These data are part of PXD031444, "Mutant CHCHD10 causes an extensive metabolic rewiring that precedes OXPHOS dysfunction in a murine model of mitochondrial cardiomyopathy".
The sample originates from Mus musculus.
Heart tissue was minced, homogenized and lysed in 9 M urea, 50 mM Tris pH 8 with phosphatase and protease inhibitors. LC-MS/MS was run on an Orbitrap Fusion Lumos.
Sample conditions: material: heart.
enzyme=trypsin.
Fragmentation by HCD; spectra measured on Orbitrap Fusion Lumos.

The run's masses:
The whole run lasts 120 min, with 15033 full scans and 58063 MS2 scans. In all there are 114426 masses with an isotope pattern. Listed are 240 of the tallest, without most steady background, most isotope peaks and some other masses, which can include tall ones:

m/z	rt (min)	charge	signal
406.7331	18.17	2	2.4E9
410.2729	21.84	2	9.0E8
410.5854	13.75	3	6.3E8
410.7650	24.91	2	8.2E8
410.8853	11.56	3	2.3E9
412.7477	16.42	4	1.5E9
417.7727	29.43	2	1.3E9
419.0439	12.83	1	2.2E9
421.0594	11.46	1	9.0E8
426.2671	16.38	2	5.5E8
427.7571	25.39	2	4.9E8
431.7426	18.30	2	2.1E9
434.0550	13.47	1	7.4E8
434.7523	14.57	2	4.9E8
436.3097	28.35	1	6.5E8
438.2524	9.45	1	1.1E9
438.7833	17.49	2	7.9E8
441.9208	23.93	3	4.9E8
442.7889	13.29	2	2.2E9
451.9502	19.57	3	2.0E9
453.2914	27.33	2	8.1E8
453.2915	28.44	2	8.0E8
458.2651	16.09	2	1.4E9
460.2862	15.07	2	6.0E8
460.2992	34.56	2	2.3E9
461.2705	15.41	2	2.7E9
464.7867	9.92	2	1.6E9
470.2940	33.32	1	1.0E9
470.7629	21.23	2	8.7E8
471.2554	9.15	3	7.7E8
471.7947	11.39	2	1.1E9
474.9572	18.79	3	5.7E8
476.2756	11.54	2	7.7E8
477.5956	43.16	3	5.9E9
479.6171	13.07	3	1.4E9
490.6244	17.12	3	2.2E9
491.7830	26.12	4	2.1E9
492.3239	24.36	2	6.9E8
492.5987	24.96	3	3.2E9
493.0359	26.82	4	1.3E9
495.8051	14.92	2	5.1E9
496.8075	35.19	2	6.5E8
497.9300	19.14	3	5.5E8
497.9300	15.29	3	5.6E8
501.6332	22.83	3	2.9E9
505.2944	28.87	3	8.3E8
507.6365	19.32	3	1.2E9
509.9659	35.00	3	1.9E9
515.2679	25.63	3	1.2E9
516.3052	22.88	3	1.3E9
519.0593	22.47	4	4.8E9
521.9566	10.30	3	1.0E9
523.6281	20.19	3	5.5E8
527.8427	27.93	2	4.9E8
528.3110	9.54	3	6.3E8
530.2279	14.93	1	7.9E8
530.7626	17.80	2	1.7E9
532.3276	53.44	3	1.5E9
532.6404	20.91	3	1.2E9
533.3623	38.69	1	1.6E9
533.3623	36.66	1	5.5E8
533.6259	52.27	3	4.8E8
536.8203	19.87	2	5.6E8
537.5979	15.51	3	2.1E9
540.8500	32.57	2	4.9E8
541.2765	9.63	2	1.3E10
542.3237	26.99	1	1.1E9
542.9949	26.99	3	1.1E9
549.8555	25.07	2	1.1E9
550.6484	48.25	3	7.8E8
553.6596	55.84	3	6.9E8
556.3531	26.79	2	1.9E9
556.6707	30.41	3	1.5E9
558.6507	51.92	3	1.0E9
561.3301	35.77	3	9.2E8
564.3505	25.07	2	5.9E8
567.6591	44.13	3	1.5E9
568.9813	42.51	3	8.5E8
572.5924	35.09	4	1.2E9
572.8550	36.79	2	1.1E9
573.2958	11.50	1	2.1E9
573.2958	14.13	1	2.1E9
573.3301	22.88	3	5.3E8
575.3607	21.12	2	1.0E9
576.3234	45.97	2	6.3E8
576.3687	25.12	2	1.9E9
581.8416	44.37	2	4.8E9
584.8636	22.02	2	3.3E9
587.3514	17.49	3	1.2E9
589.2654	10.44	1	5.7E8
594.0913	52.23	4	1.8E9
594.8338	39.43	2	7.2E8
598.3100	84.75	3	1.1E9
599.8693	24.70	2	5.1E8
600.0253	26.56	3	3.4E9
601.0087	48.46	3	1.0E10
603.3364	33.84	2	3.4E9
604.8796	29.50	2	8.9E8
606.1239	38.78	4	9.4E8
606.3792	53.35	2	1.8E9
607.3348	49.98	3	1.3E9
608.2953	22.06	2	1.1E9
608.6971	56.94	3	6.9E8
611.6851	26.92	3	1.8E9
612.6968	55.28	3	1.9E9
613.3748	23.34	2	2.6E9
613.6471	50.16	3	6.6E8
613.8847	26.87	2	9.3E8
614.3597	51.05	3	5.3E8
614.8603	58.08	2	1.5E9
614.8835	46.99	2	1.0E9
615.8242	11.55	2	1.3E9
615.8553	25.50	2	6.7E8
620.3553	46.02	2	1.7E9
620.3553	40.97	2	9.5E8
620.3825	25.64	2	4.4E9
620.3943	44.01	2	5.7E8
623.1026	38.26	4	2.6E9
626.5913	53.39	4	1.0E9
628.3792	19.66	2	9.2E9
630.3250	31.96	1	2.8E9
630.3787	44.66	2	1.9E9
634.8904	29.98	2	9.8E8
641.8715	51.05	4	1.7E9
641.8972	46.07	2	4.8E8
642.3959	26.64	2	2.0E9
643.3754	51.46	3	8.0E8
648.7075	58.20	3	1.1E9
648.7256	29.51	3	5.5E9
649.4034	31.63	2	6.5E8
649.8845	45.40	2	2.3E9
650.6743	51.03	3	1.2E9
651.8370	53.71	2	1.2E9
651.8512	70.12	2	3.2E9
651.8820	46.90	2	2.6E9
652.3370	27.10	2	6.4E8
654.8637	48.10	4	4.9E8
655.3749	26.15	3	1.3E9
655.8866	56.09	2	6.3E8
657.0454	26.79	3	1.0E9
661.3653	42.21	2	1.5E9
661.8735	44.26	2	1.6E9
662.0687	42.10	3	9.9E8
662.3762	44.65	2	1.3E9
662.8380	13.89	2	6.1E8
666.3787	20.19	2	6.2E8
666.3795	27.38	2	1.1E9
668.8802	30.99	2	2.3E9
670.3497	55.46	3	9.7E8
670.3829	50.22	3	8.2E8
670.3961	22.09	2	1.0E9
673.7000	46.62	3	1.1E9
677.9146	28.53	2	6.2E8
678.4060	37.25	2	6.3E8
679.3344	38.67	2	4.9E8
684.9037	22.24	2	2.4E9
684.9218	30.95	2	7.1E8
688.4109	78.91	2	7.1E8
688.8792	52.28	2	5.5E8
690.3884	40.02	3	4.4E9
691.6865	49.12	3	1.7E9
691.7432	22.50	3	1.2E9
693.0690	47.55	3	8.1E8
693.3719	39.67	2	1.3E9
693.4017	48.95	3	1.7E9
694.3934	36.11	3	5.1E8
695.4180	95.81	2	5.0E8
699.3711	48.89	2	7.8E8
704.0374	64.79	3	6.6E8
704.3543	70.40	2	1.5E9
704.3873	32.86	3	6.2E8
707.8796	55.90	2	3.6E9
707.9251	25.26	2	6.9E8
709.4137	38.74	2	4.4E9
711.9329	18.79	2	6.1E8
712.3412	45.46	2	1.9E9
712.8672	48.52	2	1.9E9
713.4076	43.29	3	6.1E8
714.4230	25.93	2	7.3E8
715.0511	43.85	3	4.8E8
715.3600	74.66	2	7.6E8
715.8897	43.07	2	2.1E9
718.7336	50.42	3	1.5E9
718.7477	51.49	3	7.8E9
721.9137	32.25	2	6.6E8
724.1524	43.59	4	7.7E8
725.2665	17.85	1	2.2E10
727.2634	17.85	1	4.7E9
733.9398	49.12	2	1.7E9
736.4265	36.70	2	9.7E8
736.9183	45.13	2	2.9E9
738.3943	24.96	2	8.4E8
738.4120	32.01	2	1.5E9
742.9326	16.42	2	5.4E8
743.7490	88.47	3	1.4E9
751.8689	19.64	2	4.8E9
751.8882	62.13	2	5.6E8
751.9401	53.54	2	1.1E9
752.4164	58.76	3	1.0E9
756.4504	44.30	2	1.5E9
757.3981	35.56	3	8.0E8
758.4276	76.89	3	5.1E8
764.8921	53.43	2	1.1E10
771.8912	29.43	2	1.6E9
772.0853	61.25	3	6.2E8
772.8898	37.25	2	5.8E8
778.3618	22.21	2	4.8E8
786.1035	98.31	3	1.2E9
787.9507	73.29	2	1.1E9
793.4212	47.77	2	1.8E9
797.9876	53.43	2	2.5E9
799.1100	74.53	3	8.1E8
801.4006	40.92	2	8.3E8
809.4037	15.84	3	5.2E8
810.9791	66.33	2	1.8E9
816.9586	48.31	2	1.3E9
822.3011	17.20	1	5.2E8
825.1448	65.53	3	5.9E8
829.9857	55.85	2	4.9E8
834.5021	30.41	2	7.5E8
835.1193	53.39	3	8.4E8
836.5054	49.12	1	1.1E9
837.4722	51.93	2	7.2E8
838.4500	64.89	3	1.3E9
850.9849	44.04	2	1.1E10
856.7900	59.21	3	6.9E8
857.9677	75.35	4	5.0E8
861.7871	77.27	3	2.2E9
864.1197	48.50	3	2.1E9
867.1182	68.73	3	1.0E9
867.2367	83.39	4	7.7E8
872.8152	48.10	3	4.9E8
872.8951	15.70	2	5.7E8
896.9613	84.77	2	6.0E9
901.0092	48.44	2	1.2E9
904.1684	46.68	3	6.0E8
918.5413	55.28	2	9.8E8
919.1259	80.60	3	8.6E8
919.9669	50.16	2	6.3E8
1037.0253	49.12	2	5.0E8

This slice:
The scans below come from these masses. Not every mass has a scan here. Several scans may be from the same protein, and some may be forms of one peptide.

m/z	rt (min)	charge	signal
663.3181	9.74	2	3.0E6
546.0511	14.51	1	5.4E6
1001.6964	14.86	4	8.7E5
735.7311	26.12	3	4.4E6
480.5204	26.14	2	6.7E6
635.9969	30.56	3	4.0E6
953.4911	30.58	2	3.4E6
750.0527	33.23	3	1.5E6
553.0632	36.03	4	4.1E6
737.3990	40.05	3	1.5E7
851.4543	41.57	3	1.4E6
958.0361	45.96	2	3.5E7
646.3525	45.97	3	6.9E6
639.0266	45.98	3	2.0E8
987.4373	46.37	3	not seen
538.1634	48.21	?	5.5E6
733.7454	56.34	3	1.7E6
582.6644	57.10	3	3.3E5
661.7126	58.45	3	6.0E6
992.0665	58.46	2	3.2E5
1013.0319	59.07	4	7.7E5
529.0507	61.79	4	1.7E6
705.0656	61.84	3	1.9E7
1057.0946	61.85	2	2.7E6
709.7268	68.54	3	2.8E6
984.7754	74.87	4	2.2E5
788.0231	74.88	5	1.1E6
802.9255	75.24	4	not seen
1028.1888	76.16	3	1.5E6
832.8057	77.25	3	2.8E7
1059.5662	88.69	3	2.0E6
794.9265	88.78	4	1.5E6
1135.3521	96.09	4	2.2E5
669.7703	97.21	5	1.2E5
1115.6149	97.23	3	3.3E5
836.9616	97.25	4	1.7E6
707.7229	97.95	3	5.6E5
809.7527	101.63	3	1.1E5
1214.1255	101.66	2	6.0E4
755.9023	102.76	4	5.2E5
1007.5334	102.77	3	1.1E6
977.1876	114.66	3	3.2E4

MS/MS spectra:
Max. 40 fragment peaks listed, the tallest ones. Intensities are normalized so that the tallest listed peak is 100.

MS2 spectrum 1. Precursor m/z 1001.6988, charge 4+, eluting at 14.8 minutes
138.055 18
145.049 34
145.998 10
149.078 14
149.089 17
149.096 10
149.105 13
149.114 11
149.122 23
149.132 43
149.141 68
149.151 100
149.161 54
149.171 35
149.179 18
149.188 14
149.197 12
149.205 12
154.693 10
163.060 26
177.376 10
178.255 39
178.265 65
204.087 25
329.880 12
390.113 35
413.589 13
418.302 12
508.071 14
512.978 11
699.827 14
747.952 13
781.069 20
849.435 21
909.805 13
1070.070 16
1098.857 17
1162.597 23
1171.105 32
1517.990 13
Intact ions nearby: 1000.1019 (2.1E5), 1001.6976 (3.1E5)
Likeliest peptide: no reliable match

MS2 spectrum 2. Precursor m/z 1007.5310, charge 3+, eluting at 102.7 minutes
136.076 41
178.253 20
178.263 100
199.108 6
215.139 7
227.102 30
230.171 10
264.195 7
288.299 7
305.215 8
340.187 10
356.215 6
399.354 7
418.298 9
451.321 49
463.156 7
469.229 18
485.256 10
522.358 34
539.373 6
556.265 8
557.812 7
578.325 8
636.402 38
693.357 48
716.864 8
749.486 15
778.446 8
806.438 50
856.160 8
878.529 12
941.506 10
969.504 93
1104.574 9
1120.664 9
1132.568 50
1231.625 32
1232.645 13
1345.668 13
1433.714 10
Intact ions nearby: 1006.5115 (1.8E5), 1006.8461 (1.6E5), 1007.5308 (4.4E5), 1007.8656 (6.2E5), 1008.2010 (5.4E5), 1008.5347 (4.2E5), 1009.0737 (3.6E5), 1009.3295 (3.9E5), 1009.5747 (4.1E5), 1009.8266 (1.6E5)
Likeliest peptide: [TMTpro]-LC[Carbamidomethyl]DLYYVNSPELELEELNAK[TMTpro] [99%]
Source protein: [Pyruvate dehydrogenase (acetyl-transferring)] kinase isozyme 1, mitochondrial (Pdk1, Q8BFP9)
What each peak is:
969.50: b5
806.44: b4
1132.57: b6
451.32: y1
693.36: b3
136.08: immonium Y
636.40: y3
522.36: y2
227.10: int PE
469.23: int PELE
749.49: y4
1345.67: b8
878.53: y5
340.19: int PEL
941.51: a5
418.30: b1
1104.57: a6
1120.66: y7
305.22: intact tag
578.33: b2
778.45: a4
199.11: int PE-CO

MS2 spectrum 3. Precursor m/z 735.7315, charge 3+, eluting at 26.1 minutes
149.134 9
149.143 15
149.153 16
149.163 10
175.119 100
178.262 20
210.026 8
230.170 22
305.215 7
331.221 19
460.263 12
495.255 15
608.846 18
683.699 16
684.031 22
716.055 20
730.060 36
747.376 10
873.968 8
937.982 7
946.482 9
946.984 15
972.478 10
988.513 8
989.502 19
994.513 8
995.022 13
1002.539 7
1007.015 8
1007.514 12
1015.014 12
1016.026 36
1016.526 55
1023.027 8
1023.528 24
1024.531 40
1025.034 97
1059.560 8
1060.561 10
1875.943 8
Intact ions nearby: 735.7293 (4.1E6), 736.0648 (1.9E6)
Likeliest peptide: [TMTpro]-SYNK[TMTpro]DLESAEERR [90%]
Source protein: 26S proteasome non-ATPase regulatory subunit 3 (Psmd3, P14685)
What each peak is:
175.12: y1
730.06: p-NH3(3+)
989.50: y8
331.22: y2
608.85: b5(2+)
495.26: y8(2+)
460.26: y3
1007.51: b12-NH3(2+)
972.48: y8-NH3
747.38: y6
305.22: intact tag
937.98: b11(2+)

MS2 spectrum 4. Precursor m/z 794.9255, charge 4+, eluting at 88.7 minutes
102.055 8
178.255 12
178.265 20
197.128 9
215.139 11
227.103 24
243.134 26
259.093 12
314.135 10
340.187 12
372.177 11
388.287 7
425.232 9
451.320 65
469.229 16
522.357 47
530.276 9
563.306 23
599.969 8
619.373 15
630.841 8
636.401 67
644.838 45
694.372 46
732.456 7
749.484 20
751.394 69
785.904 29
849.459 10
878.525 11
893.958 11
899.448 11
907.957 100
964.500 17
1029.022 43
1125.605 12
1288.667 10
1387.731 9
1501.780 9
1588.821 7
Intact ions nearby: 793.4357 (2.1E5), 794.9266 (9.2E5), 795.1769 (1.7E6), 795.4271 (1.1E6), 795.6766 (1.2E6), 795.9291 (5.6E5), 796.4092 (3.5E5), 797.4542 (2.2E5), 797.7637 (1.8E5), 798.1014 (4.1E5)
Relative to scan 2, the neutral mass is about 156.10 Da heavier. The peaks in common include scan 2's y1, y2, y3, y4 and y5. Moved by the same mass: that scan's b3 to 849.46 (b4 here), b5 to 1125.61 (b6 here), b6 to 1288.67 (b7 here), b8 to 1501.78 (b9 here).
Likeliest peptide: [TMTpro]-RLC[Carbamidomethyl]DLYYVNSPELELEELNAK[TMTpro] [99%]
Source protein: [Pyruvate dehydrogenase (acetyl-transferring)] kinase isozyme 1, mitochondrial (Pdk1, Q8BFP9)
What each peak is:
907.96: b12(2+)
751.39: b9(2+)
636.40: y3
451.32: y1
522.36: y2
694.37: b8(2+)
644.84: b7(2+)
1029.02: b14(2+)
785.90: b10-H2O(2+)
243.13: int EL
227.10: int PE
563.31: b6(2+)
749.48: y4
964.50: b13(2+)
469.23: int PELE
619.37: y3-NH3
340.19: int PEL
1125.61: b6
259.09: int EE
899.45: b12-NH3(2+)
878.53: y5
215.14: int EL-CO
372.18: int ELE
1288.67: b7
314.14: int SPE
849.46: b4
1387.73: b8
425.23: b4(2+)
1501.78: b9
102.06: immonium E
732.46: y4-NH3
1588.82: b10

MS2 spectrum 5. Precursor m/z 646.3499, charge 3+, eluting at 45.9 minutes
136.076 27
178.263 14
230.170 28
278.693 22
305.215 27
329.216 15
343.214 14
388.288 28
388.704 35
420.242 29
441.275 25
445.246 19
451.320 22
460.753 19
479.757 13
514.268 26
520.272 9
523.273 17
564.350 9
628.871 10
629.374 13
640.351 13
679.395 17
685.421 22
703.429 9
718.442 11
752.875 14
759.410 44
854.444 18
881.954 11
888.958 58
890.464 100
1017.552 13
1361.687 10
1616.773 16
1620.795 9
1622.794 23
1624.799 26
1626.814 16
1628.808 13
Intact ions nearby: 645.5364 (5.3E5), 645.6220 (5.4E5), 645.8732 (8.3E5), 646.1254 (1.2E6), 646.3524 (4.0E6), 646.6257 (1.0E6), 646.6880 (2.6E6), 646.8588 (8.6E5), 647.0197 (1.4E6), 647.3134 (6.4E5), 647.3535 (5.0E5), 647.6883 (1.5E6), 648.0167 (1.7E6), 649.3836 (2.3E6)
Likeliest peptide: no confident match

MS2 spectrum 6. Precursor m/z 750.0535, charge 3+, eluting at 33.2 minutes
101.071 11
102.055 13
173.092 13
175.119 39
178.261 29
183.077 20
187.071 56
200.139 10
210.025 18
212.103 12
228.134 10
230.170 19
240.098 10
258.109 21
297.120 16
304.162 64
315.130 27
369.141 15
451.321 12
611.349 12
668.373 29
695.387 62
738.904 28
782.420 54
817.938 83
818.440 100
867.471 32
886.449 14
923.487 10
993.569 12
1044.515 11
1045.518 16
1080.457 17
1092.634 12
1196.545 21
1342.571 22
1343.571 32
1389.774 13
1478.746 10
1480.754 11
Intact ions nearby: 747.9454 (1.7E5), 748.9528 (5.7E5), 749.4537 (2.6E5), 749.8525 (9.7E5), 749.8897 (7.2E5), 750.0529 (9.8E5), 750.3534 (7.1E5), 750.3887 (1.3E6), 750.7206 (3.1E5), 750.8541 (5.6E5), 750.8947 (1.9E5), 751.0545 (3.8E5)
Likeliest peptide: EAGEQVASSPAEVAEK[TMTpro]ADR [99%]
Source protein: 3-hydroxyisobutyrate dehydrogenase, mitochondrial (Hibadh, Q99L13)
What each peak is:
818.44: y13(2+) iso1
817.94: y13(2+)
695.39: y10(2+)
187.07: int GE
782.42: y12(2+)
175.12: y1
867.47: y14(2+)
738.90: y11(2+)
315.13: int GEQ
258.11: b3
183.08: b2-H2O
297.12: int GEQ-H2O
369.14: b4-H2O
173.09: a2
1389.77: y10
102.06: a1
993.57: y6
1092.63: y7
101.07: immonium Q
200.14: int QV-CO
228.13: int QV
240.10: b3-H2O

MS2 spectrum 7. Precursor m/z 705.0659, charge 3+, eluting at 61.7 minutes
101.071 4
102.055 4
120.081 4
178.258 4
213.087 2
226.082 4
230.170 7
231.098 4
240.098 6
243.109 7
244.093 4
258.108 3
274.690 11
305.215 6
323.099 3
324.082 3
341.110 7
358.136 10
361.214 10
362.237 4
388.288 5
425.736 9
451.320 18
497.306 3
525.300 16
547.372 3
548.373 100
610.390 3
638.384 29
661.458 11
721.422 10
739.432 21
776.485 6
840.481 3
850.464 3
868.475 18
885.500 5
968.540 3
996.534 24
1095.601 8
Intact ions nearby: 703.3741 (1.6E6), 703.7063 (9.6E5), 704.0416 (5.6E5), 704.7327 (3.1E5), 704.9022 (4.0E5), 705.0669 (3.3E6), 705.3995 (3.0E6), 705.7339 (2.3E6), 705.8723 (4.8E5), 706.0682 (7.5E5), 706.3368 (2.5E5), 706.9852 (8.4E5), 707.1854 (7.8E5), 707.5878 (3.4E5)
Likeliest peptide: [TMTpro]-GYLTEQVNQDLPK[TMTpro] [99%]
Source protein: Phosphoenolpyruvate carboxykinase [GTP], mitochondrial (Pck2, Q8BH04)
What each peak is:
548.37: y2
638.38: b3
996.53: b6
739.43: b4
868.48: b5
451.32: y1
525.30: b2
661.46: y3
274.69: y2(2+)
358.14: int NQD
721.42: b4-H2O
1095.60: b7
243.11: int NQ
776.49: y4
305.22: intact tag
240.10: int EQ-H2O
101.07: immonium Q
102.06: immonium E
244.09: int QD
362.24: b1
231.10: int TE
850.46: b5-H2O
968.54: a6
497.31: a2
610.39: a3
258.11: int EQ
840.48: a5
213.09: int TE-H2O

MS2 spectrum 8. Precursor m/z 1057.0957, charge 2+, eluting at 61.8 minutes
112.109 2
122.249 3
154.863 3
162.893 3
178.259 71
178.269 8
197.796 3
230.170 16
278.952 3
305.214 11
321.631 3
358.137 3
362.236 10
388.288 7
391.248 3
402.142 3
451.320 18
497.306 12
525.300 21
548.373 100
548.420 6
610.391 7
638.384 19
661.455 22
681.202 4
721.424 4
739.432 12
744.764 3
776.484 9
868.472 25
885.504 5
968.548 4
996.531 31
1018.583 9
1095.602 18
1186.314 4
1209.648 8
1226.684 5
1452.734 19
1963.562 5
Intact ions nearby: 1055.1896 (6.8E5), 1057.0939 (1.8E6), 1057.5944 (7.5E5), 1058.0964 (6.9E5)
The same neutral mass as scan 7, in a different charge state and at about the same time. Recurring here: that scan's b4, b5, b6, b7, y1, y2, y3 and y4.
Likeliest peptide: [TMTpro]-GYLTEQVNQDLPK[TMTpro] [99%]
Source protein: Phosphoenolpyruvate carboxykinase [GTP], mitochondrial (Pck2, Q8BH04)
What each peak is:
548.37: y2
996.53: b6
868.47: b5
661.46: y3
525.30: b2
638.38: b3
1452.73: b10
1095.60: b7
451.32: y1
497.31: a2
739.43: b4
305.21: intact tag
362.24: b1
776.48: y4
1018.58: y6
1209.65: b8
610.39: a3
721.42: b4-H2O
358.14: int NQD

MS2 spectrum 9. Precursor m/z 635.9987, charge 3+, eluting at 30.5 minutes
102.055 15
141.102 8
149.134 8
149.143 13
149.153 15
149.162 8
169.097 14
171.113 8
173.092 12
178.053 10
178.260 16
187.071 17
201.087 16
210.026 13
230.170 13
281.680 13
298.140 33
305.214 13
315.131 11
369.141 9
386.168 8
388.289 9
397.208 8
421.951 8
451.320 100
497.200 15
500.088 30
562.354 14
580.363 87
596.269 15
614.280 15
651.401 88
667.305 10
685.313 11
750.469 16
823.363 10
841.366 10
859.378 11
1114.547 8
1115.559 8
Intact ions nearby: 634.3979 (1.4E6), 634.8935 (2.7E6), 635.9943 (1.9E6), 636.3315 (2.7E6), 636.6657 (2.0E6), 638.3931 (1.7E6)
Likeliest peptide: EAGEQVASSPAEVAEK[TMTpro] [99%]
Source protein: 3-hydroxyisobutyrate dehydrogenase, mitochondrial (Hibadh, Q99L13)
What each peak is:
451.32: y1
651.40: y3
580.36: y2
298.14: int PAE
187.07: int GE
201.09: b2
750.47: y4
614.28: b6
596.27: b6-H2O
102.06: a1
497.20: b5-H2O
169.10: int PA
562.35: y2-H2O
281.68: y2-H2O(2+)
305.21: intact tag
173.09: a2
315.13: int GEQ
859.38: b9
685.31: b7
841.37: b9-H2O
667.31: b7-H2O
369.14: b4-H2O
386.17: int AGEQ
141.10: int PA-CO
171.11: int VA
397.21: int PAEV

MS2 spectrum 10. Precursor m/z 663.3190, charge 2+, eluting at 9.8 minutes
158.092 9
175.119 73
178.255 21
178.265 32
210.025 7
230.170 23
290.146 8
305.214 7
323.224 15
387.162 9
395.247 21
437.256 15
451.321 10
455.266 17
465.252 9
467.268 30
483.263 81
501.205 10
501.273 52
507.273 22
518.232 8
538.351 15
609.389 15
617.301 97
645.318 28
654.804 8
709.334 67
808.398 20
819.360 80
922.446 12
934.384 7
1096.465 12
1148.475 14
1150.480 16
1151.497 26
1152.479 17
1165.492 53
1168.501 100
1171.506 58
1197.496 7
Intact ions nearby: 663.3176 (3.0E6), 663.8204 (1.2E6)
Likeliest peptide: [TMTpro]-SDSDVNNDR [99%]
Source protein: Ubiquitin carboxyl-terminal hydrolase 47 (Usp47, Q8BY87)
What each peak is:
617.30: y5
819.36: y7
175.12: y1
709.33: b4
507.27: b2
808.40: b5
922.45: b6
501.21: y4-NH3
387.16: y3-NH3
158.09: y1-NH3
518.23: y4
654.80: p-NH3(2+)
290.15: y2
305.21: intact tag
934.38: y8

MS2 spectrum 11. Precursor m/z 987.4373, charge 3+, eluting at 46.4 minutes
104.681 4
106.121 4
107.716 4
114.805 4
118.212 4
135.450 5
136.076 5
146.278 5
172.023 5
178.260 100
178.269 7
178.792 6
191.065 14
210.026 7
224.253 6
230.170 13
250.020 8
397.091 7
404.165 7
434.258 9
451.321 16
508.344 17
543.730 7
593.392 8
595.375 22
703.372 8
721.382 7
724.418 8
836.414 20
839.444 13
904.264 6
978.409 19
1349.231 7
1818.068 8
Likeliest peptide: [TMTpro]-ETWDTAEEDSGTDSEYDESGK[TMTpro] isolated at M+1 [90%]
Source protein: Ubiquitin carboxyl-terminal hydrolase 47 (Usp47, Q8BY87)
What each peak is:
595.38: y3
836.41: b4
508.34: y2
451.32: y1
839.44: y5
434.26: b1
703.37: b3-H2O
724.42: y4
721.38: b3
136.08: immonium Y

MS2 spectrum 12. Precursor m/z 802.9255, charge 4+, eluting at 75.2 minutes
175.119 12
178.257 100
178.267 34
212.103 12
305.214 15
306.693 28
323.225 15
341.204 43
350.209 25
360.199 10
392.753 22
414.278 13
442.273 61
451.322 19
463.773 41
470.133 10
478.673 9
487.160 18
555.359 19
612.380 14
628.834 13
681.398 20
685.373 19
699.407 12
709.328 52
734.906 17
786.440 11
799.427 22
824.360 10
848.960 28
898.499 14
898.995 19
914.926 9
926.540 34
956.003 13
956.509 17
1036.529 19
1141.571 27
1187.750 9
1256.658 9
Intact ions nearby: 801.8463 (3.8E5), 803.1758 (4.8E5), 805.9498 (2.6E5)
Likeliest peptide: [TMTpro]-HIGSINPNC[Carbamidomethyl]DVVEVIK[TMTpro]DGYENAR isolated at M+1 [99%]
Source protein: [Pyruvate dehydrogenase (acetyl-transferring)] kinase isozyme 1, mitochondrial (Pdk1, Q8BFP9)
What each peak is:
442.27: b1
709.33: y6
341.20: b4-H2O(2+)
463.77: b6(2+)
926.54: b6
306.69: b3(2+)
848.96: y12(2+)
1141.57: y17(2+)
350.21: b4(2+)
799.43: y11(2+)
681.40: b4-H2O
899.00: y13(2+) iso1
685.37: y9(2+)
555.36: b2
487.16: int PNC[Carbamidomethyl]D
956.51: y14(2+) iso1
734.91: y10(2+)
305.21: intact tag
612.38: b3
898.50: y13(2+)
414.28: a1
956.00: y14(2+)
628.83: y8(2+)
175.12: y1
212.10: int NP
699.41: b4
824.36: y7
360.20: y3
1256.66: y8

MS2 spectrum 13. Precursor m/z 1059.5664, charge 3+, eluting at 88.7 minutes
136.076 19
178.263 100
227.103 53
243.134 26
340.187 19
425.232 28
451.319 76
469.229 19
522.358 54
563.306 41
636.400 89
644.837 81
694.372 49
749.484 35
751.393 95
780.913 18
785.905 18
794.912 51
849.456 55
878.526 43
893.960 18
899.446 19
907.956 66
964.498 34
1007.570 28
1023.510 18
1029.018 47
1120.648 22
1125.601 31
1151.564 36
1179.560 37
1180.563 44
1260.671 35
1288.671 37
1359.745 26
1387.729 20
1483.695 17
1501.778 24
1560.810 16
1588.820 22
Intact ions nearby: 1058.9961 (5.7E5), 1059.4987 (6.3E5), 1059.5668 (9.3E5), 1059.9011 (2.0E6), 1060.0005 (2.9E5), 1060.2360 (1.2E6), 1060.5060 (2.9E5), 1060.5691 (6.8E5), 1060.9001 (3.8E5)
The same neutral mass as scan 4, at another charge and at about the same time. Shared peaks include scan 4's b12(2+), b13(2+), b14(2+), y1, y2, y3, y4 and y5.
Likeliest peptide: [TMTpro]-RLC[Carbamidomethyl]DLYYVNSPELELEELNAK[TMTpro] [99%]
Source protein: [Pyruvate dehydrogenase (acetyl-transferring)] kinase isozyme 1, mitochondrial (Pdk1, Q8BFP9)
What each peak is:
751.39: b9(2+)
636.40: y3
644.84: b7(2+)
451.32: y1
907.96: b12(2+)
849.46: b4
522.36: y2
227.10: int PE
794.91: b10(2+)
694.37: b8(2+)
1029.02: b14(2+)
878.53: y5
563.31: b6(2+)
1288.67: b7
1260.67: a7
749.48: y4
964.50: b13(2+)
1125.60: b6
425.23: b4(2+)
1007.57: y6
1359.75: a8
243.13: int EL
1501.78: b9
1588.82: b10
1120.65: y7
1387.73: b8
899.45: b12-NH3(2+)
136.08: immonium Y
340.19: int PEL
469.23: int PELE
785.91: b10-H2O(2+)
1560.81: a10

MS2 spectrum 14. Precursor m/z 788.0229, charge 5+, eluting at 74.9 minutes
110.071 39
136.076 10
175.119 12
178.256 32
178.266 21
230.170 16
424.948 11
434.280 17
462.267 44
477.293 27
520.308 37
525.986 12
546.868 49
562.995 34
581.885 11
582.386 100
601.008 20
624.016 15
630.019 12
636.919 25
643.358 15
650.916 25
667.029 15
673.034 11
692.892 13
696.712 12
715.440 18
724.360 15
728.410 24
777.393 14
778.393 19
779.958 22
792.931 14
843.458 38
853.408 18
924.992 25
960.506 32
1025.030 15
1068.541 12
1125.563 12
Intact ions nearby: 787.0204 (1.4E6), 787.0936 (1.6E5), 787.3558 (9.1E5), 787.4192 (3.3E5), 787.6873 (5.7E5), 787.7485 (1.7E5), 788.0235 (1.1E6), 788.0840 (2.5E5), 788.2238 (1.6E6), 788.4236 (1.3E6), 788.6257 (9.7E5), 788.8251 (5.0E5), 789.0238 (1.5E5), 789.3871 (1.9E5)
Likeliest peptide: [TMTpro]-K[TMTpro]LLEAHEEQNSEAYTEAVK[TMTpro]EFDSISR [99%]
Source protein: Beta-soluble NSF attachment protein (Napb, P28663)
What each peak is:
582.39: b5(2+)
546.87: b4(2+)
462.27: y4
110.07: immonium H
843.46: y12(2+)
520.31: b8(3+)
563.00: b9(3+)
960.51: y14(2+)
477.29: b7(3+)
924.99: y13(2+)
650.92: b6(2+)
728.41: y10(2+)
779.96: b8(2+)
601.01: b10(3+)
853.41: y7
715.44: b7(2+)
434.28: b6(3+)
1025.03: y15(2+)
643.36: y8(2+)
724.36: y6
792.93: y11(2+)
692.89: y9(2+)
1068.54: y16(2+)
175.12: y1
630.02: b11(3+)
696.71: b13(3+)
1125.56: y17(2+)
673.03: b12(3+)
136.08: immonium Y

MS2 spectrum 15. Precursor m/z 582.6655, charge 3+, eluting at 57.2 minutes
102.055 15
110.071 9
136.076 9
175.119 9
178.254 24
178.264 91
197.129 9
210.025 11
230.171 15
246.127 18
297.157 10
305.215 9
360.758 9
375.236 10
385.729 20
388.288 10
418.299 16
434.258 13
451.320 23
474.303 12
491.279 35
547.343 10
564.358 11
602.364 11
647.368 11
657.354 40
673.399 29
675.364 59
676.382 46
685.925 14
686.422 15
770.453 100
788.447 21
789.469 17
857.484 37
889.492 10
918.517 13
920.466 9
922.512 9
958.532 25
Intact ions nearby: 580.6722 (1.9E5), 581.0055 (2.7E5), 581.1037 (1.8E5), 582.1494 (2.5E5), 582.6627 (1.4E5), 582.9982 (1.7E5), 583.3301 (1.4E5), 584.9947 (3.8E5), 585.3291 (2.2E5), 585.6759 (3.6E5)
Likeliest peptide: [TMTpro]-EGPSLTSPAQVLSR [99%]
Source protein: Triokinase/FMN cyclase (Tkfc, Q8VC30)
What each peak is:
770.45: y7
675.36: b4
657.35: b4-H2O
857.48: y8
491.28: b2
673.40: y6
958.53: y9
788.45: b5
385.73: y7(2+)
102.06: immonium E
434.26: b1
474.30: y4
647.37: a4
602.36: y5
889.49: b6
297.16: int PAQ
375.24: y3
175.12: y1
305.22: intact tag

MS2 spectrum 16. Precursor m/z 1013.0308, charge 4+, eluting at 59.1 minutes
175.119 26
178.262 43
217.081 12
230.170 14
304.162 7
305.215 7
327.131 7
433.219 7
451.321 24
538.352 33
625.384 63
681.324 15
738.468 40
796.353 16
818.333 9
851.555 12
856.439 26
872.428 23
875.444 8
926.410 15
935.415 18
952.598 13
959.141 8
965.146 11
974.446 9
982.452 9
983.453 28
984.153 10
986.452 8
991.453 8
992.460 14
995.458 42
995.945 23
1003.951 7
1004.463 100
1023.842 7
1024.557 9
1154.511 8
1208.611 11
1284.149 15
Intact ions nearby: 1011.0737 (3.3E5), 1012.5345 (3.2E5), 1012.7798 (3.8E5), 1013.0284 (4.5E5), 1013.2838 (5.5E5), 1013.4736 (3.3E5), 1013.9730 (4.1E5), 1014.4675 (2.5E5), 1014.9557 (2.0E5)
Likeliest peptide: unassigned

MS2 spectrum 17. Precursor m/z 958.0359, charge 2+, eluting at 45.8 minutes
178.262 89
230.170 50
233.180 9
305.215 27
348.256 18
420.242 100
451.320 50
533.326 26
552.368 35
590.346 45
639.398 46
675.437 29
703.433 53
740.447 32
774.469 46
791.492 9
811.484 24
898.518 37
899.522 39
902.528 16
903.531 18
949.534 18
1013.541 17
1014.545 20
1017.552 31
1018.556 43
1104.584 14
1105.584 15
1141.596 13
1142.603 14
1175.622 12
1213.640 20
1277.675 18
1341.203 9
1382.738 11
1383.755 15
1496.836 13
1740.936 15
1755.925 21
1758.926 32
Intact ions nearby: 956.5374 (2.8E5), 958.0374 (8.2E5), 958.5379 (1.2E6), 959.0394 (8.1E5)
Likeliest peptide: [TMTpro]-DLGLAQDSATSTK[TMTpro] [99%]
Source protein: 3-hydroxyisobutyrate dehydrogenase, mitochondrial (Hibadh, Q99L13)
What each peak is:
420.24: b1
703.43: b4
451.32: y1
639.40: y3
774.47: b5
590.35: b3
899.52: y6 iso1
898.52: y6
552.37: y2
740.45: y4
1017.55: b7
675.44: a4
305.22: intact tag
533.33: b2
811.48: y5
1014.55: y7 iso1
903.53: b6 iso1
1013.54: y7
902.53: b6
1105.58: b8 iso1
1142.60: y8 iso1
1104.58: b8
1141.60: y8
1175.62: b9
1382.74: y11

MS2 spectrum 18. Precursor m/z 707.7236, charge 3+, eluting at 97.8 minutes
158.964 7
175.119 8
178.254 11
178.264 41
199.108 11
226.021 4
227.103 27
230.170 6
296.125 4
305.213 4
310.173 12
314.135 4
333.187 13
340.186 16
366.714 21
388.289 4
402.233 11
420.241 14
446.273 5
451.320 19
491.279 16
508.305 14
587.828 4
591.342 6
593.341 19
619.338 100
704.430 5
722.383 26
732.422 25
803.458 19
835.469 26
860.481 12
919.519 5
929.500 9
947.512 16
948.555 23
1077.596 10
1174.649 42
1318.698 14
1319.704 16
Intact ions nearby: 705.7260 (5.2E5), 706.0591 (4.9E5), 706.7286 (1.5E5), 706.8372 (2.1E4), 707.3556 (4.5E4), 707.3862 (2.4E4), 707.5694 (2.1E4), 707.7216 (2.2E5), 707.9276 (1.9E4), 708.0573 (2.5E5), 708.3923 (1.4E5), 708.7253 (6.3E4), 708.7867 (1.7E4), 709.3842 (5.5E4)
Likeliest peptide: [TMTpro]-DAQLAGSPELLEFLGTR [99%]
Source protein: HCLS1-binding protein 3 (Hs1bp3, Q3TC93)
What each peak is:
619.34: b3
1174.65: y10
227.10: int PE
722.38: y6
835.47: y7
732.42: b4
948.56: y8
803.46: b5
593.34: y5
947.51: b7
1319.70: y12 iso1
491.28: b2
340.19: int PEL
420.24: b1
1318.70: y12
333.19: y3
860.48: b6
199.11: int PE-CO
1077.60: y9
929.50: b7-H2O
175.12: y1
591.34: a3
919.52: a7
446.27: y4
704.43: a4
296.13: int SPE-H2O
587.83: y10(2+)
314.14: int SPE
305.21: intact tag

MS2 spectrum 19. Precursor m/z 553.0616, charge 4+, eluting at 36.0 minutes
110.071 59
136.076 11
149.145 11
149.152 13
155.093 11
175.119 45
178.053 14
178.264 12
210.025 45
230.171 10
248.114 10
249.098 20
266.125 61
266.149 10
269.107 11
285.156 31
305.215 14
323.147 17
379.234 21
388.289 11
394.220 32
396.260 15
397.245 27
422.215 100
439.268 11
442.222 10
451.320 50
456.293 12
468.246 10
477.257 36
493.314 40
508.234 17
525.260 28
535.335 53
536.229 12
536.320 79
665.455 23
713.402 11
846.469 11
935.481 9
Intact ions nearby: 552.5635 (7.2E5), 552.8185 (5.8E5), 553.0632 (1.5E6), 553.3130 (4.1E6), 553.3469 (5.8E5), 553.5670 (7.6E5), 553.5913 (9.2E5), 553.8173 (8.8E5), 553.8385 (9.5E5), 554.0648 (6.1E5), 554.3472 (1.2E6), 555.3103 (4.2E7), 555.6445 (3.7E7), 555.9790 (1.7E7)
Likeliest peptide: GNRPAILTYHDVGLNHK[TMTpro] [55%]
Source protein: Protein NDRG4 (Ndrg4, Q8BTG7), if the peptide is right
What each peak is:
110.07: immonium H
451.32: y1
305.22: intact tag
136.08: immonium Y

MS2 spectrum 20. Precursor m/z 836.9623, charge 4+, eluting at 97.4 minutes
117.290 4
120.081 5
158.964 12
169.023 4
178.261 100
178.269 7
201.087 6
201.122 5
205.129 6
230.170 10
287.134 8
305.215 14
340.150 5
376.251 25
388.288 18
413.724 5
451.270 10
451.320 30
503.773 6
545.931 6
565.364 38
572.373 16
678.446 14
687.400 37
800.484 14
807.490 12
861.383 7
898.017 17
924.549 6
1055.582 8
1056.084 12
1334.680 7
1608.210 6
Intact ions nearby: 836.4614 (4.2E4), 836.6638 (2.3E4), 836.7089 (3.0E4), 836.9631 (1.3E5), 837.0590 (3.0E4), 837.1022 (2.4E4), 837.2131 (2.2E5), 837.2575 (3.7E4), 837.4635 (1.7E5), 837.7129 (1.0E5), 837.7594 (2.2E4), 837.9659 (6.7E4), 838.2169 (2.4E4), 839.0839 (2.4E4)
Likeliest peptide: [TMTpro]-APVDITGQFEK[TMTpro]WEAEEVELNK[TMTpro] [99%]
Source protein: Cysteine--tRNA ligase, cytoplasmic (Cars1, Q9ER72)
What each peak is:
565.36: y2
687.40: b4
451.32: y1
376.25: b1
898.02: b11(2+)
572.37: b3
800.48: b5
678.45: y3
305.22: intact tag
1056.08: b13(2+) iso1
807.49: y4
287.13: int TGQ
1055.58: b13(2+)
201.09: int EA
120.08: immonium F

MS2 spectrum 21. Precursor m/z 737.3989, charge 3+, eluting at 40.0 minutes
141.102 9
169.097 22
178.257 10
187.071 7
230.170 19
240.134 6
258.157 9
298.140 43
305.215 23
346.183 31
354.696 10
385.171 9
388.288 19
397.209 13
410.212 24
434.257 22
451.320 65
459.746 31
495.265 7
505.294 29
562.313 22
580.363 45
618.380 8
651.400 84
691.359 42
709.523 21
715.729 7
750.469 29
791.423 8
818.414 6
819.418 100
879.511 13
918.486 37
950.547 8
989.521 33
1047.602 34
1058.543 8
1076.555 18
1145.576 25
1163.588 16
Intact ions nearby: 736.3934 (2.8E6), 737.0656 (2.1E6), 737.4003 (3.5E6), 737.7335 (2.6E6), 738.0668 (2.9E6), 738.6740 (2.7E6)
Compared with scan 9, this peptide measures about 304.20 Da heavier. Shared peaks include scan 9's y1, y2, y3 and y4. Shifted by that mass: that scan's b2 to 505.29, b6 to 918.49, b7 to 989.52, b9 to 1163.59.
Likeliest peptide: [TMTpro]-EAGEQVASSPAEVAEK[TMTpro] [99%]
Source protein: 3-hydroxyisobutyrate dehydrogenase, mitochondrial (Hibadh, Q99L13)
What each peak is:
819.42: b5
651.40: y3
451.32: y1
580.36: y2
298.14: int PAE
691.36: b4
918.49: b6
1047.60: y7
989.52: b7
750.47: y4
505.29: b2
1145.58: b9-H2O
305.22: intact tag
169.10: int PA
434.26: b1
562.31: b3
1076.56: b8
1163.59: b9
397.21: int PAEV
879.51: y5
385.17: int SPAE
141.10: int PA-CO
950.55: y6
791.42: a5
1058.54: b8-H2O
187.07: int GE

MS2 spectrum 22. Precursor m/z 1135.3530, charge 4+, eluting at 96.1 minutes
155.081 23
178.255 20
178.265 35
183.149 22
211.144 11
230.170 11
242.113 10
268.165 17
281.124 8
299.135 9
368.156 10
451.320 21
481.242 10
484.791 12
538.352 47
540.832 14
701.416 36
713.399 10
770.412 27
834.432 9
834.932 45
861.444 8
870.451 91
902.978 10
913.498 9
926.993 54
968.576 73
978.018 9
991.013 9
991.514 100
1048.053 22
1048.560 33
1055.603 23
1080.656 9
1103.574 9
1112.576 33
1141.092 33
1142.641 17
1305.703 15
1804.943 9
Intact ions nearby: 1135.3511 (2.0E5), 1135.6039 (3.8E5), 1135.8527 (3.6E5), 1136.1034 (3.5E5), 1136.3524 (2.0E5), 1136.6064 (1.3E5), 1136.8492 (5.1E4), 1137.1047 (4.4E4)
Likeliest peptide: [TMTpro]-K[TMTpro]LDDQSEDEALELEGPLIMPGSGSIYSSPGLYSK[TMTpro] [90%]
Source protein: Fermitin family homolog 2 (Fermt2, Q8CIB5)
What each peak is:
991.51: b12(2+)
870.45: b10(2+)
968.58: y6
926.99: b11(2+)
538.35: y2
834.93: b9(2+)
701.42: y3
1112.58: b14(2+)
1048.56: b13(2+) iso1
1141.09: b15(2+)
770.41: b8(2+)
1055.60: y7
155.08: int GP
183.15: int PL-CO
1048.05: b13(2+)
451.32: y1
1142.64: y8
268.17: int GPL
1305.70: y9
540.83: b4(2+)
484.79: y6(2+)
211.14: int PL
242.11: int PGS
299.14: int PGSG
1080.66: b4
1103.57: b14-H2O(2+)
861.44: b10-H2O(2+)

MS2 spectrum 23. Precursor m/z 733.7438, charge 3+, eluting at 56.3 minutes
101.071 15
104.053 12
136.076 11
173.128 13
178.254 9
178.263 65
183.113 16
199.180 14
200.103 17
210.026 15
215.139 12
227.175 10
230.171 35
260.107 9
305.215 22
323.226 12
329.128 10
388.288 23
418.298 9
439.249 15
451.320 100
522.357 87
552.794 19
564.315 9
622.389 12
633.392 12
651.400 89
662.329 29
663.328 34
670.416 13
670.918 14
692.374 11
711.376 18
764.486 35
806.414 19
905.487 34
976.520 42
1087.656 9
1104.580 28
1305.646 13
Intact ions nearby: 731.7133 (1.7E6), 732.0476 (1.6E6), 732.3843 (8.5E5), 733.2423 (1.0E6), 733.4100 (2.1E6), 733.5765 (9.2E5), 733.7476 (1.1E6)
Likeliest peptide: ILEAHQNVAQMSLIEAK[TMTpro] [99%]
Source protein: Fermitin family homolog 2 (Fermt2, Q8CIB5)
What each peak is:
451.32: y1
651.40: y3
522.36: y2
976.52: b9
764.49: y4
905.49: b8
1104.58: b10
305.22: intact tag
552.79: b10(2+)
806.41: b7
200.10: int AQ
101.07: immonium Q
199.18: a2
633.39: y3-H2O
104.05: immonium M
692.37: b6
227.18: b2
260.11: int QM
564.32: b5

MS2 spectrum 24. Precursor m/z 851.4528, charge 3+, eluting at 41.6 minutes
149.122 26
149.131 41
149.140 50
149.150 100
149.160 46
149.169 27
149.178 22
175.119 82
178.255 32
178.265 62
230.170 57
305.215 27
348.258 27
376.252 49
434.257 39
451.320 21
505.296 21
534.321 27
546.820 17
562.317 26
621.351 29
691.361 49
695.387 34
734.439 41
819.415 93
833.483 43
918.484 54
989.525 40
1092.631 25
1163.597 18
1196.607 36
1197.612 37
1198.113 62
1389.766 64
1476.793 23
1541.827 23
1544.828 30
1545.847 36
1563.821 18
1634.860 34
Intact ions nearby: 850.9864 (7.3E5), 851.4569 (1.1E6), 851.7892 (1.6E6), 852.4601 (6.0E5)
Compared with scan 6, this peptide measures about 304.20 Da heavier. Shared peaks include scan 6's y1, y7, y10 and y10(2+). Shifted by that mass: that scan's b3 to 562.32.
Likeliest peptide: [TMTpro]-EAGEQVASSPAEVAEK[TMTpro]ADR [99%]
Source protein: 3-hydroxyisobutyrate dehydrogenase, mitochondrial (Hibadh, Q99L13)
What each peak is:
819.42: b5
175.12: y1
1389.77: y10
918.48: b6
691.36: b4
989.53: b7
434.26: b1
1634.86: y13
695.39: y10(2+)
305.22: intact tag
534.32: a3
562.32: b3
1092.63: y7
1476.79: y11
505.30: b2
1563.82: y12
1163.60: b9
546.82: y7(2+)

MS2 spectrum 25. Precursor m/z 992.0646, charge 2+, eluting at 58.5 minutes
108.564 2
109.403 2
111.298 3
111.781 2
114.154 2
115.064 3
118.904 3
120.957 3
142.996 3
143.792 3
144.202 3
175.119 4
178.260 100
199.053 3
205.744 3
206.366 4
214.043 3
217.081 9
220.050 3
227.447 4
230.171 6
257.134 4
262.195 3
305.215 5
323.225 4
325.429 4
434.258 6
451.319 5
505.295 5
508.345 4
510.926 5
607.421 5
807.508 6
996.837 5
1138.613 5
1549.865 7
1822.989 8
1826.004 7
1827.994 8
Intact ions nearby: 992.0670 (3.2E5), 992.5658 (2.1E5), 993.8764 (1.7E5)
Likeliest peptide: [TMTpro]-EAVQLMAEAEK[TMTpro]R [90%]
Source protein: Beta-soluble NSF attachment protein (Napb, P28663)
What each peak is:
1549.87: y11
807.51: y4
434.26: b1
505.30: b2
607.42: y2
305.22: intact tag
1138.61: y7
175.12: y1

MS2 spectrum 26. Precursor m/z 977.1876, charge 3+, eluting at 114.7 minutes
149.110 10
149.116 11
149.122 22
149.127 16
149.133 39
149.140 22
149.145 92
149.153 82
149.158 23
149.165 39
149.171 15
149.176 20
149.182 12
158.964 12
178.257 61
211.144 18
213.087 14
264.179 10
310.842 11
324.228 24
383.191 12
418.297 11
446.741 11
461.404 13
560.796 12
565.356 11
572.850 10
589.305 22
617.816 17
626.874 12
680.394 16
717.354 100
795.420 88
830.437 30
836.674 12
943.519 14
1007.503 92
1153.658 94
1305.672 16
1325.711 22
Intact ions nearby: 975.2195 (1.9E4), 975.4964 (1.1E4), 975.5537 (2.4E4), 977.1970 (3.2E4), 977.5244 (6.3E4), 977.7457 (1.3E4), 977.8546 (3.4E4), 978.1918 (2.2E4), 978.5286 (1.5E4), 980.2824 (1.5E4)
Likeliest peptide: [TMTpro]-LFDDPDLGGAVSLGDPLLLPAASESR [90%]
Source protein: HCLS1-binding protein 3 (Hs1bp3, Q3TC93)
What each peak is:
717.35: y7
1153.66: y11
1007.50: b6
795.42: b4
830.44: y8
324.23: int PLL
1325.71: y13
211.14: int PL
680.39: b3
1305.67: b10
943.52: y9
213.09: int DP
383.19: int PDLG
418.30: b1

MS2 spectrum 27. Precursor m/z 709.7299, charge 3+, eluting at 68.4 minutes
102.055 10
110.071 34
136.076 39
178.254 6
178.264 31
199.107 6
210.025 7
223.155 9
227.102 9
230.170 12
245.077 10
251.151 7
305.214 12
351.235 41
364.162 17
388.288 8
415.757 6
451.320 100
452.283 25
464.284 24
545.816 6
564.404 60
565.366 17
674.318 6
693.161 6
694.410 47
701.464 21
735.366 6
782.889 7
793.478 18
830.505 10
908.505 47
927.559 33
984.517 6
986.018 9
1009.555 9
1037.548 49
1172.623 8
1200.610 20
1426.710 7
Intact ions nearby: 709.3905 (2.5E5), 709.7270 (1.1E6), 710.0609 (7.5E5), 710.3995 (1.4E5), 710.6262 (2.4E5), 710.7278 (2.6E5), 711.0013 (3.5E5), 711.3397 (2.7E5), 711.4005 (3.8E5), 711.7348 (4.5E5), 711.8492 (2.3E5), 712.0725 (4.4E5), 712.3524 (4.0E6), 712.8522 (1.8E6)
Likeliest peptide: [TMTpro]-FLEVDEYPEHIK[TMTpro] [99%]
Source protein: Ubiquitin carboxyl-terminal hydrolase 47 (Usp47, Q8BY87)
What each peak is:
451.32: y1
564.40: y2
1037.55: b6
694.41: b3
908.51: b5
351.24: y3(2+)
136.08: immonium Y
110.07: immonium H
927.56: y5
452.28: b1
464.28: y5(2+)
701.46: y3
1200.61: b7
793.48: b4
565.37: b2
364.16: int PEH
305.21: intact tag
102.06: immonium E
245.08: int DE
830.51: y4
223.16: int HI-CO
227.10: int PE
1009.56: a6
1172.62: a7
1426.71: b9
251.15: int HI
199.11: int PE-CO
545.82: y6(2+)
415.76: y4(2+)

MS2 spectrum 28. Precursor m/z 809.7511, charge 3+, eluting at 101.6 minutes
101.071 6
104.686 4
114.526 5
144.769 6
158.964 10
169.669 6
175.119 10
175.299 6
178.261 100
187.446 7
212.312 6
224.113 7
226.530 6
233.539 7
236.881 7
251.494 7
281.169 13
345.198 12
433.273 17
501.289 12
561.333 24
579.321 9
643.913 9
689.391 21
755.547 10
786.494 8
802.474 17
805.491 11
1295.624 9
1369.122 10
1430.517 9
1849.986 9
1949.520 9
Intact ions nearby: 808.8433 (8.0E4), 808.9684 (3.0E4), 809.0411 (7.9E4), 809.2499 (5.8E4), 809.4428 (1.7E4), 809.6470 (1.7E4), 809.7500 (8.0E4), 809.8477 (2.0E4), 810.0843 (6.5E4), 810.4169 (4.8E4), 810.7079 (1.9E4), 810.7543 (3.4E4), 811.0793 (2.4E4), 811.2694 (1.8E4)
Likeliest peptide: [TMTpro]-QQQIQAMDEMDILQYIR [99%]
Source protein: HCLS1-binding protein 3 (Hs1bp3, Q3TC93)
What each peak is:
561.33: b2
689.39: b3
802.47: b4
433.27: b1
805.49: y6
175.12: y1
1295.62: y10
579.32: y4
101.07: immonium Q

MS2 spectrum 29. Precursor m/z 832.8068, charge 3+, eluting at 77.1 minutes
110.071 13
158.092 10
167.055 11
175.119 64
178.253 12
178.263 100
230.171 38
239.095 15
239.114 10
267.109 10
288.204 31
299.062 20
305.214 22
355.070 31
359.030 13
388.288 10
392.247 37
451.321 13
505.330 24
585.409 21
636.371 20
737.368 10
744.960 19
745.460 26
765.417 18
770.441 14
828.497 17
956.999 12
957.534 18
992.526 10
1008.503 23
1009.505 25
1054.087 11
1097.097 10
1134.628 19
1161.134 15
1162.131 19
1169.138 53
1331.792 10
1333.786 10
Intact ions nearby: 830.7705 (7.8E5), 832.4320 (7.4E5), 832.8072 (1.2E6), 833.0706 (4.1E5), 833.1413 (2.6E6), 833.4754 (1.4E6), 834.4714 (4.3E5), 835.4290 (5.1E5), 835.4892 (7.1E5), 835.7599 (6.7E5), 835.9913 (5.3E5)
Likeliest peptide: [TMTpro]-SLMEQDVK[TMTpro]ENEALLLR [99%]
Source protein: Fermitin family homolog 2 (Fermt2, Q8CIB5)
What each peak is:
175.12: y1
392.25: b1
288.20: y2
745.46: y10(2+) iso1
1009.51: b6 iso1
505.33: b2
1008.50: b6
305.21: intact tag
585.41: y5
636.37: b3
744.96: y10(2+)
765.42: b4
957.53: y8
828.50: y7
770.44: b8(2+)
158.09: y1-NH3

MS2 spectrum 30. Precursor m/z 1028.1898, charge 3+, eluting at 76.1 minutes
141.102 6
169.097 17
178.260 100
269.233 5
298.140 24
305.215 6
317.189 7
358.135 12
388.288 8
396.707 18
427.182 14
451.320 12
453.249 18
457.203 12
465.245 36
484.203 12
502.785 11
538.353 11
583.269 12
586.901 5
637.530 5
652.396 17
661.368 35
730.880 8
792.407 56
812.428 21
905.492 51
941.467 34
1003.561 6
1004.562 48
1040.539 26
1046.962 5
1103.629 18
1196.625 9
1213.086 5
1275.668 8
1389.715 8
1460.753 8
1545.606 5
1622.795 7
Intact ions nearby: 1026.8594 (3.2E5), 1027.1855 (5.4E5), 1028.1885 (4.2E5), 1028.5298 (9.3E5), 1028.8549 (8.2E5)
Likeliest peptide: [TMTpro]-C[Carbamidomethyl]PVMLVVGDNAPAEEGVVEC[Carbamidomethyl]NSK[TMTpro] [99%]
Source protein: Protein NDRG4 (Ndrg4, Q8BTG7)
What each peak is:
792.41: b4
905.49: b5
1004.56: b6
465.25: b1
661.37: b3
941.47: y5
1040.54: y6
298.14: int PAE
812.43: y4
1103.63: b7
652.40: y3
169.10: int AP
427.18: int PAEE
484.20: int PAEEG
583.27: int PAEEGV
451.32: y1
358.14: int GDNA
538.35: y2
1196.63: y8
1460.75: b11
1275.67: b9
1389.72: b10
1622.80: y12
141.10: int AP-CO
305.22: intact tag

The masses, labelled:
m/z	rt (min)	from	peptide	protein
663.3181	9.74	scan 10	[TMTpro]-SDSDVNNDR	Usp47
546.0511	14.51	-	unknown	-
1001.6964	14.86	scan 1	unknown	-
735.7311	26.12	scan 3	[TMTpro]-SYNK[TMTpro]DLESAEERR	Psmd3
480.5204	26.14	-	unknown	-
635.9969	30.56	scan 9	EAGEQVASSPAEVAEK[TMTpro]	Hibadh
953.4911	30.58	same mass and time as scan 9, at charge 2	EAGEQVASSPAEVAEK[TMTpro]	Hibadh
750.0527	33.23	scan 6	EAGEQVASSPAEVAEK[TMTpro]ADR	Hibadh
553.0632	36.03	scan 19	GNRPAILTYHDVGLNHK[TMTpro] (uncertain)	Ndrg4, if the peptide is right
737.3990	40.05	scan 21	[TMTpro]-EAGEQVASSPAEVAEK[TMTpro]	Hibadh
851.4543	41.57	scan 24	[TMTpro]-EAGEQVASSPAEVAEK[TMTpro]ADR	Hibadh
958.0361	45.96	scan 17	[TMTpro]-DLGLAQDSATSTK[TMTpro]	Hibadh
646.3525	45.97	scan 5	unknown	-
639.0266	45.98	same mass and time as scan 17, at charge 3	[TMTpro]-DLGLAQDSATSTK[TMTpro]	Hibadh
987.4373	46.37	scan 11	[TMTpro]-ETWDTAEEDSGTDSEYDESGK[TMTpro] isolated at M+1	Usp47
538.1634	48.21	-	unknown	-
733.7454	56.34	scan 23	ILEAHQNVAQMSLIEAK[TMTpro]	Fermt2
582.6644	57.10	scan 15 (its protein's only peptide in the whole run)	[TMTpro]-EGPSLTSPAQVLSR	Tkfc (rests on one peptide)
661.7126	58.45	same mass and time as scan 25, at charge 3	[TMTpro]-EAVQLMAEAEK[TMTpro]R	Napb
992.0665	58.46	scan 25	[TMTpro]-EAVQLMAEAEK[TMTpro]R	Napb
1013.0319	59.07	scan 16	unknown	-
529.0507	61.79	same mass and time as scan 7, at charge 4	[TMTpro]-GYLTEQVNQDLPK[TMTpro]	Pck2
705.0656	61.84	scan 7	[TMTpro]-GYLTEQVNQDLPK[TMTpro]	Pck2
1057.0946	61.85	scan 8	[TMTpro]-GYLTEQVNQDLPK[TMTpro]	Pck2
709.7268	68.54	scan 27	[TMTpro]-FLEVDEYPEHIK[TMTpro]	Usp47
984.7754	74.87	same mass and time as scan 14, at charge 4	[TMTpro]-K[TMTpro]LLEAHEEQNSEAYTEAVK[TMTpro]EFDSISR	Napb
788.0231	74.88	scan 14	[TMTpro]-K[TMTpro]LLEAHEEQNSEAYTEAVK[TMTpro]EFDSISR	Napb
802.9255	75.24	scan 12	[TMTpro]-HIGSINPNC[Carbamidomethyl]DVVEVIK[TMTpro]DGYENAR isolated at M+1	Pdk1
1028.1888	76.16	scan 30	[TMTpro]-C[Carbamidomethyl]PVMLVVGDNAPAEEGVVEC[Carbamidomethyl]NSK[TMTpro]	Ndrg4
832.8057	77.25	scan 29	[TMTpro]-SLMEQDVK[TMTpro]ENEALLLR	Fermt2
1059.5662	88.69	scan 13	[TMTpro]-RLC[Carbamidomethyl]DLYYVNSPELELEELNAK[TMTpro]	Pdk1
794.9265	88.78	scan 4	[TMTpro]-RLC[Carbamidomethyl]DLYYVNSPELELEELNAK[TMTpro]	Pdk1
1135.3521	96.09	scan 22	[TMTpro]-K[TMTpro]LDDQSEDEALELEGPLIMPGSGSIYSSPGLYSK[TMTpro]	Fermt2
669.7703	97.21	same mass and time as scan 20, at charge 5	[TMTpro]-APVDITGQFEK[TMTpro]WEAEEVELNK[TMTpro]	Cars1
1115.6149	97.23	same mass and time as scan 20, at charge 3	[TMTpro]-APVDITGQFEK[TMTpro]WEAEEVELNK[TMTpro]	Cars1
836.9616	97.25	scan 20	[TMTpro]-APVDITGQFEK[TMTpro]WEAEEVELNK[TMTpro]	Cars1
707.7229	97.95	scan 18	[TMTpro]-DAQLAGSPELLEFLGTR	Hs1bp3
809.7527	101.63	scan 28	[TMTpro]-QQQIQAMDEMDILQYIR	Hs1bp3
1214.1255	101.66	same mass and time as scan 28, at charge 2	[TMTpro]-QQQIQAMDEMDILQYIR	Hs1bp3
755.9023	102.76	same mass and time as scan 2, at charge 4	[TMTpro]-LC[Carbamidomethyl]DLYYVNSPELELEELNAK[TMTpro]	Pdk1
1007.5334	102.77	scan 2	[TMTpro]-LC[Carbamidomethyl]DLYYVNSPELELEELNAK[TMTpro]	Pdk1
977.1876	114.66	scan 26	[TMTpro]-LFDDPDLGGAVSLGDPLLLPAASESR	Hs1bp3

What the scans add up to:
- Scans 2, 4, 12 and 13: 3 peptides of [Pyruvate dehydrogenase (acetyl-transferring)] kinase isozyme 1, mitochondrial (Pdk1, Q8BFP9). These scans cover residues 213-256 of its 434 residues.
- Scans 6, 9, 17, 21 and 24: 3 peptides of 3-hydroxyisobutyrate dehydrogenase, mitochondrial (Hibadh, Q99L13). These scans cover residues 79-97 and 284-296 of its 335 residues.
- Scans 10, 11 and 27: 3 peptides of Ubiquitin carboxyl-terminal hydrolase 47 (Usp47, Q8BY87). These scans cover residues 572-583, 945-953 and 1005-1025 of its 1376 residues.
- Scans 14 and 25: 2 peptides of Beta-soluble NSF attachment protein (Napb, P28663). These scans cover residues 9-20 and 246-271 of its 298 residues.
- Scans 18, 26 and 28: 3 peptides of HCLS1-binding protein 3 (Hs1bp3, Q3TC93). These scans cover residues 122-138, 269-294 and 366-382 of its 395 residues.
- Scans 22, 23 and 29: 3 peptides of Fermitin family homolog 2 (Fermt2, Q8CIB5). These scans cover residues 154-187, 258-273 and 539-555 of its 680 residues.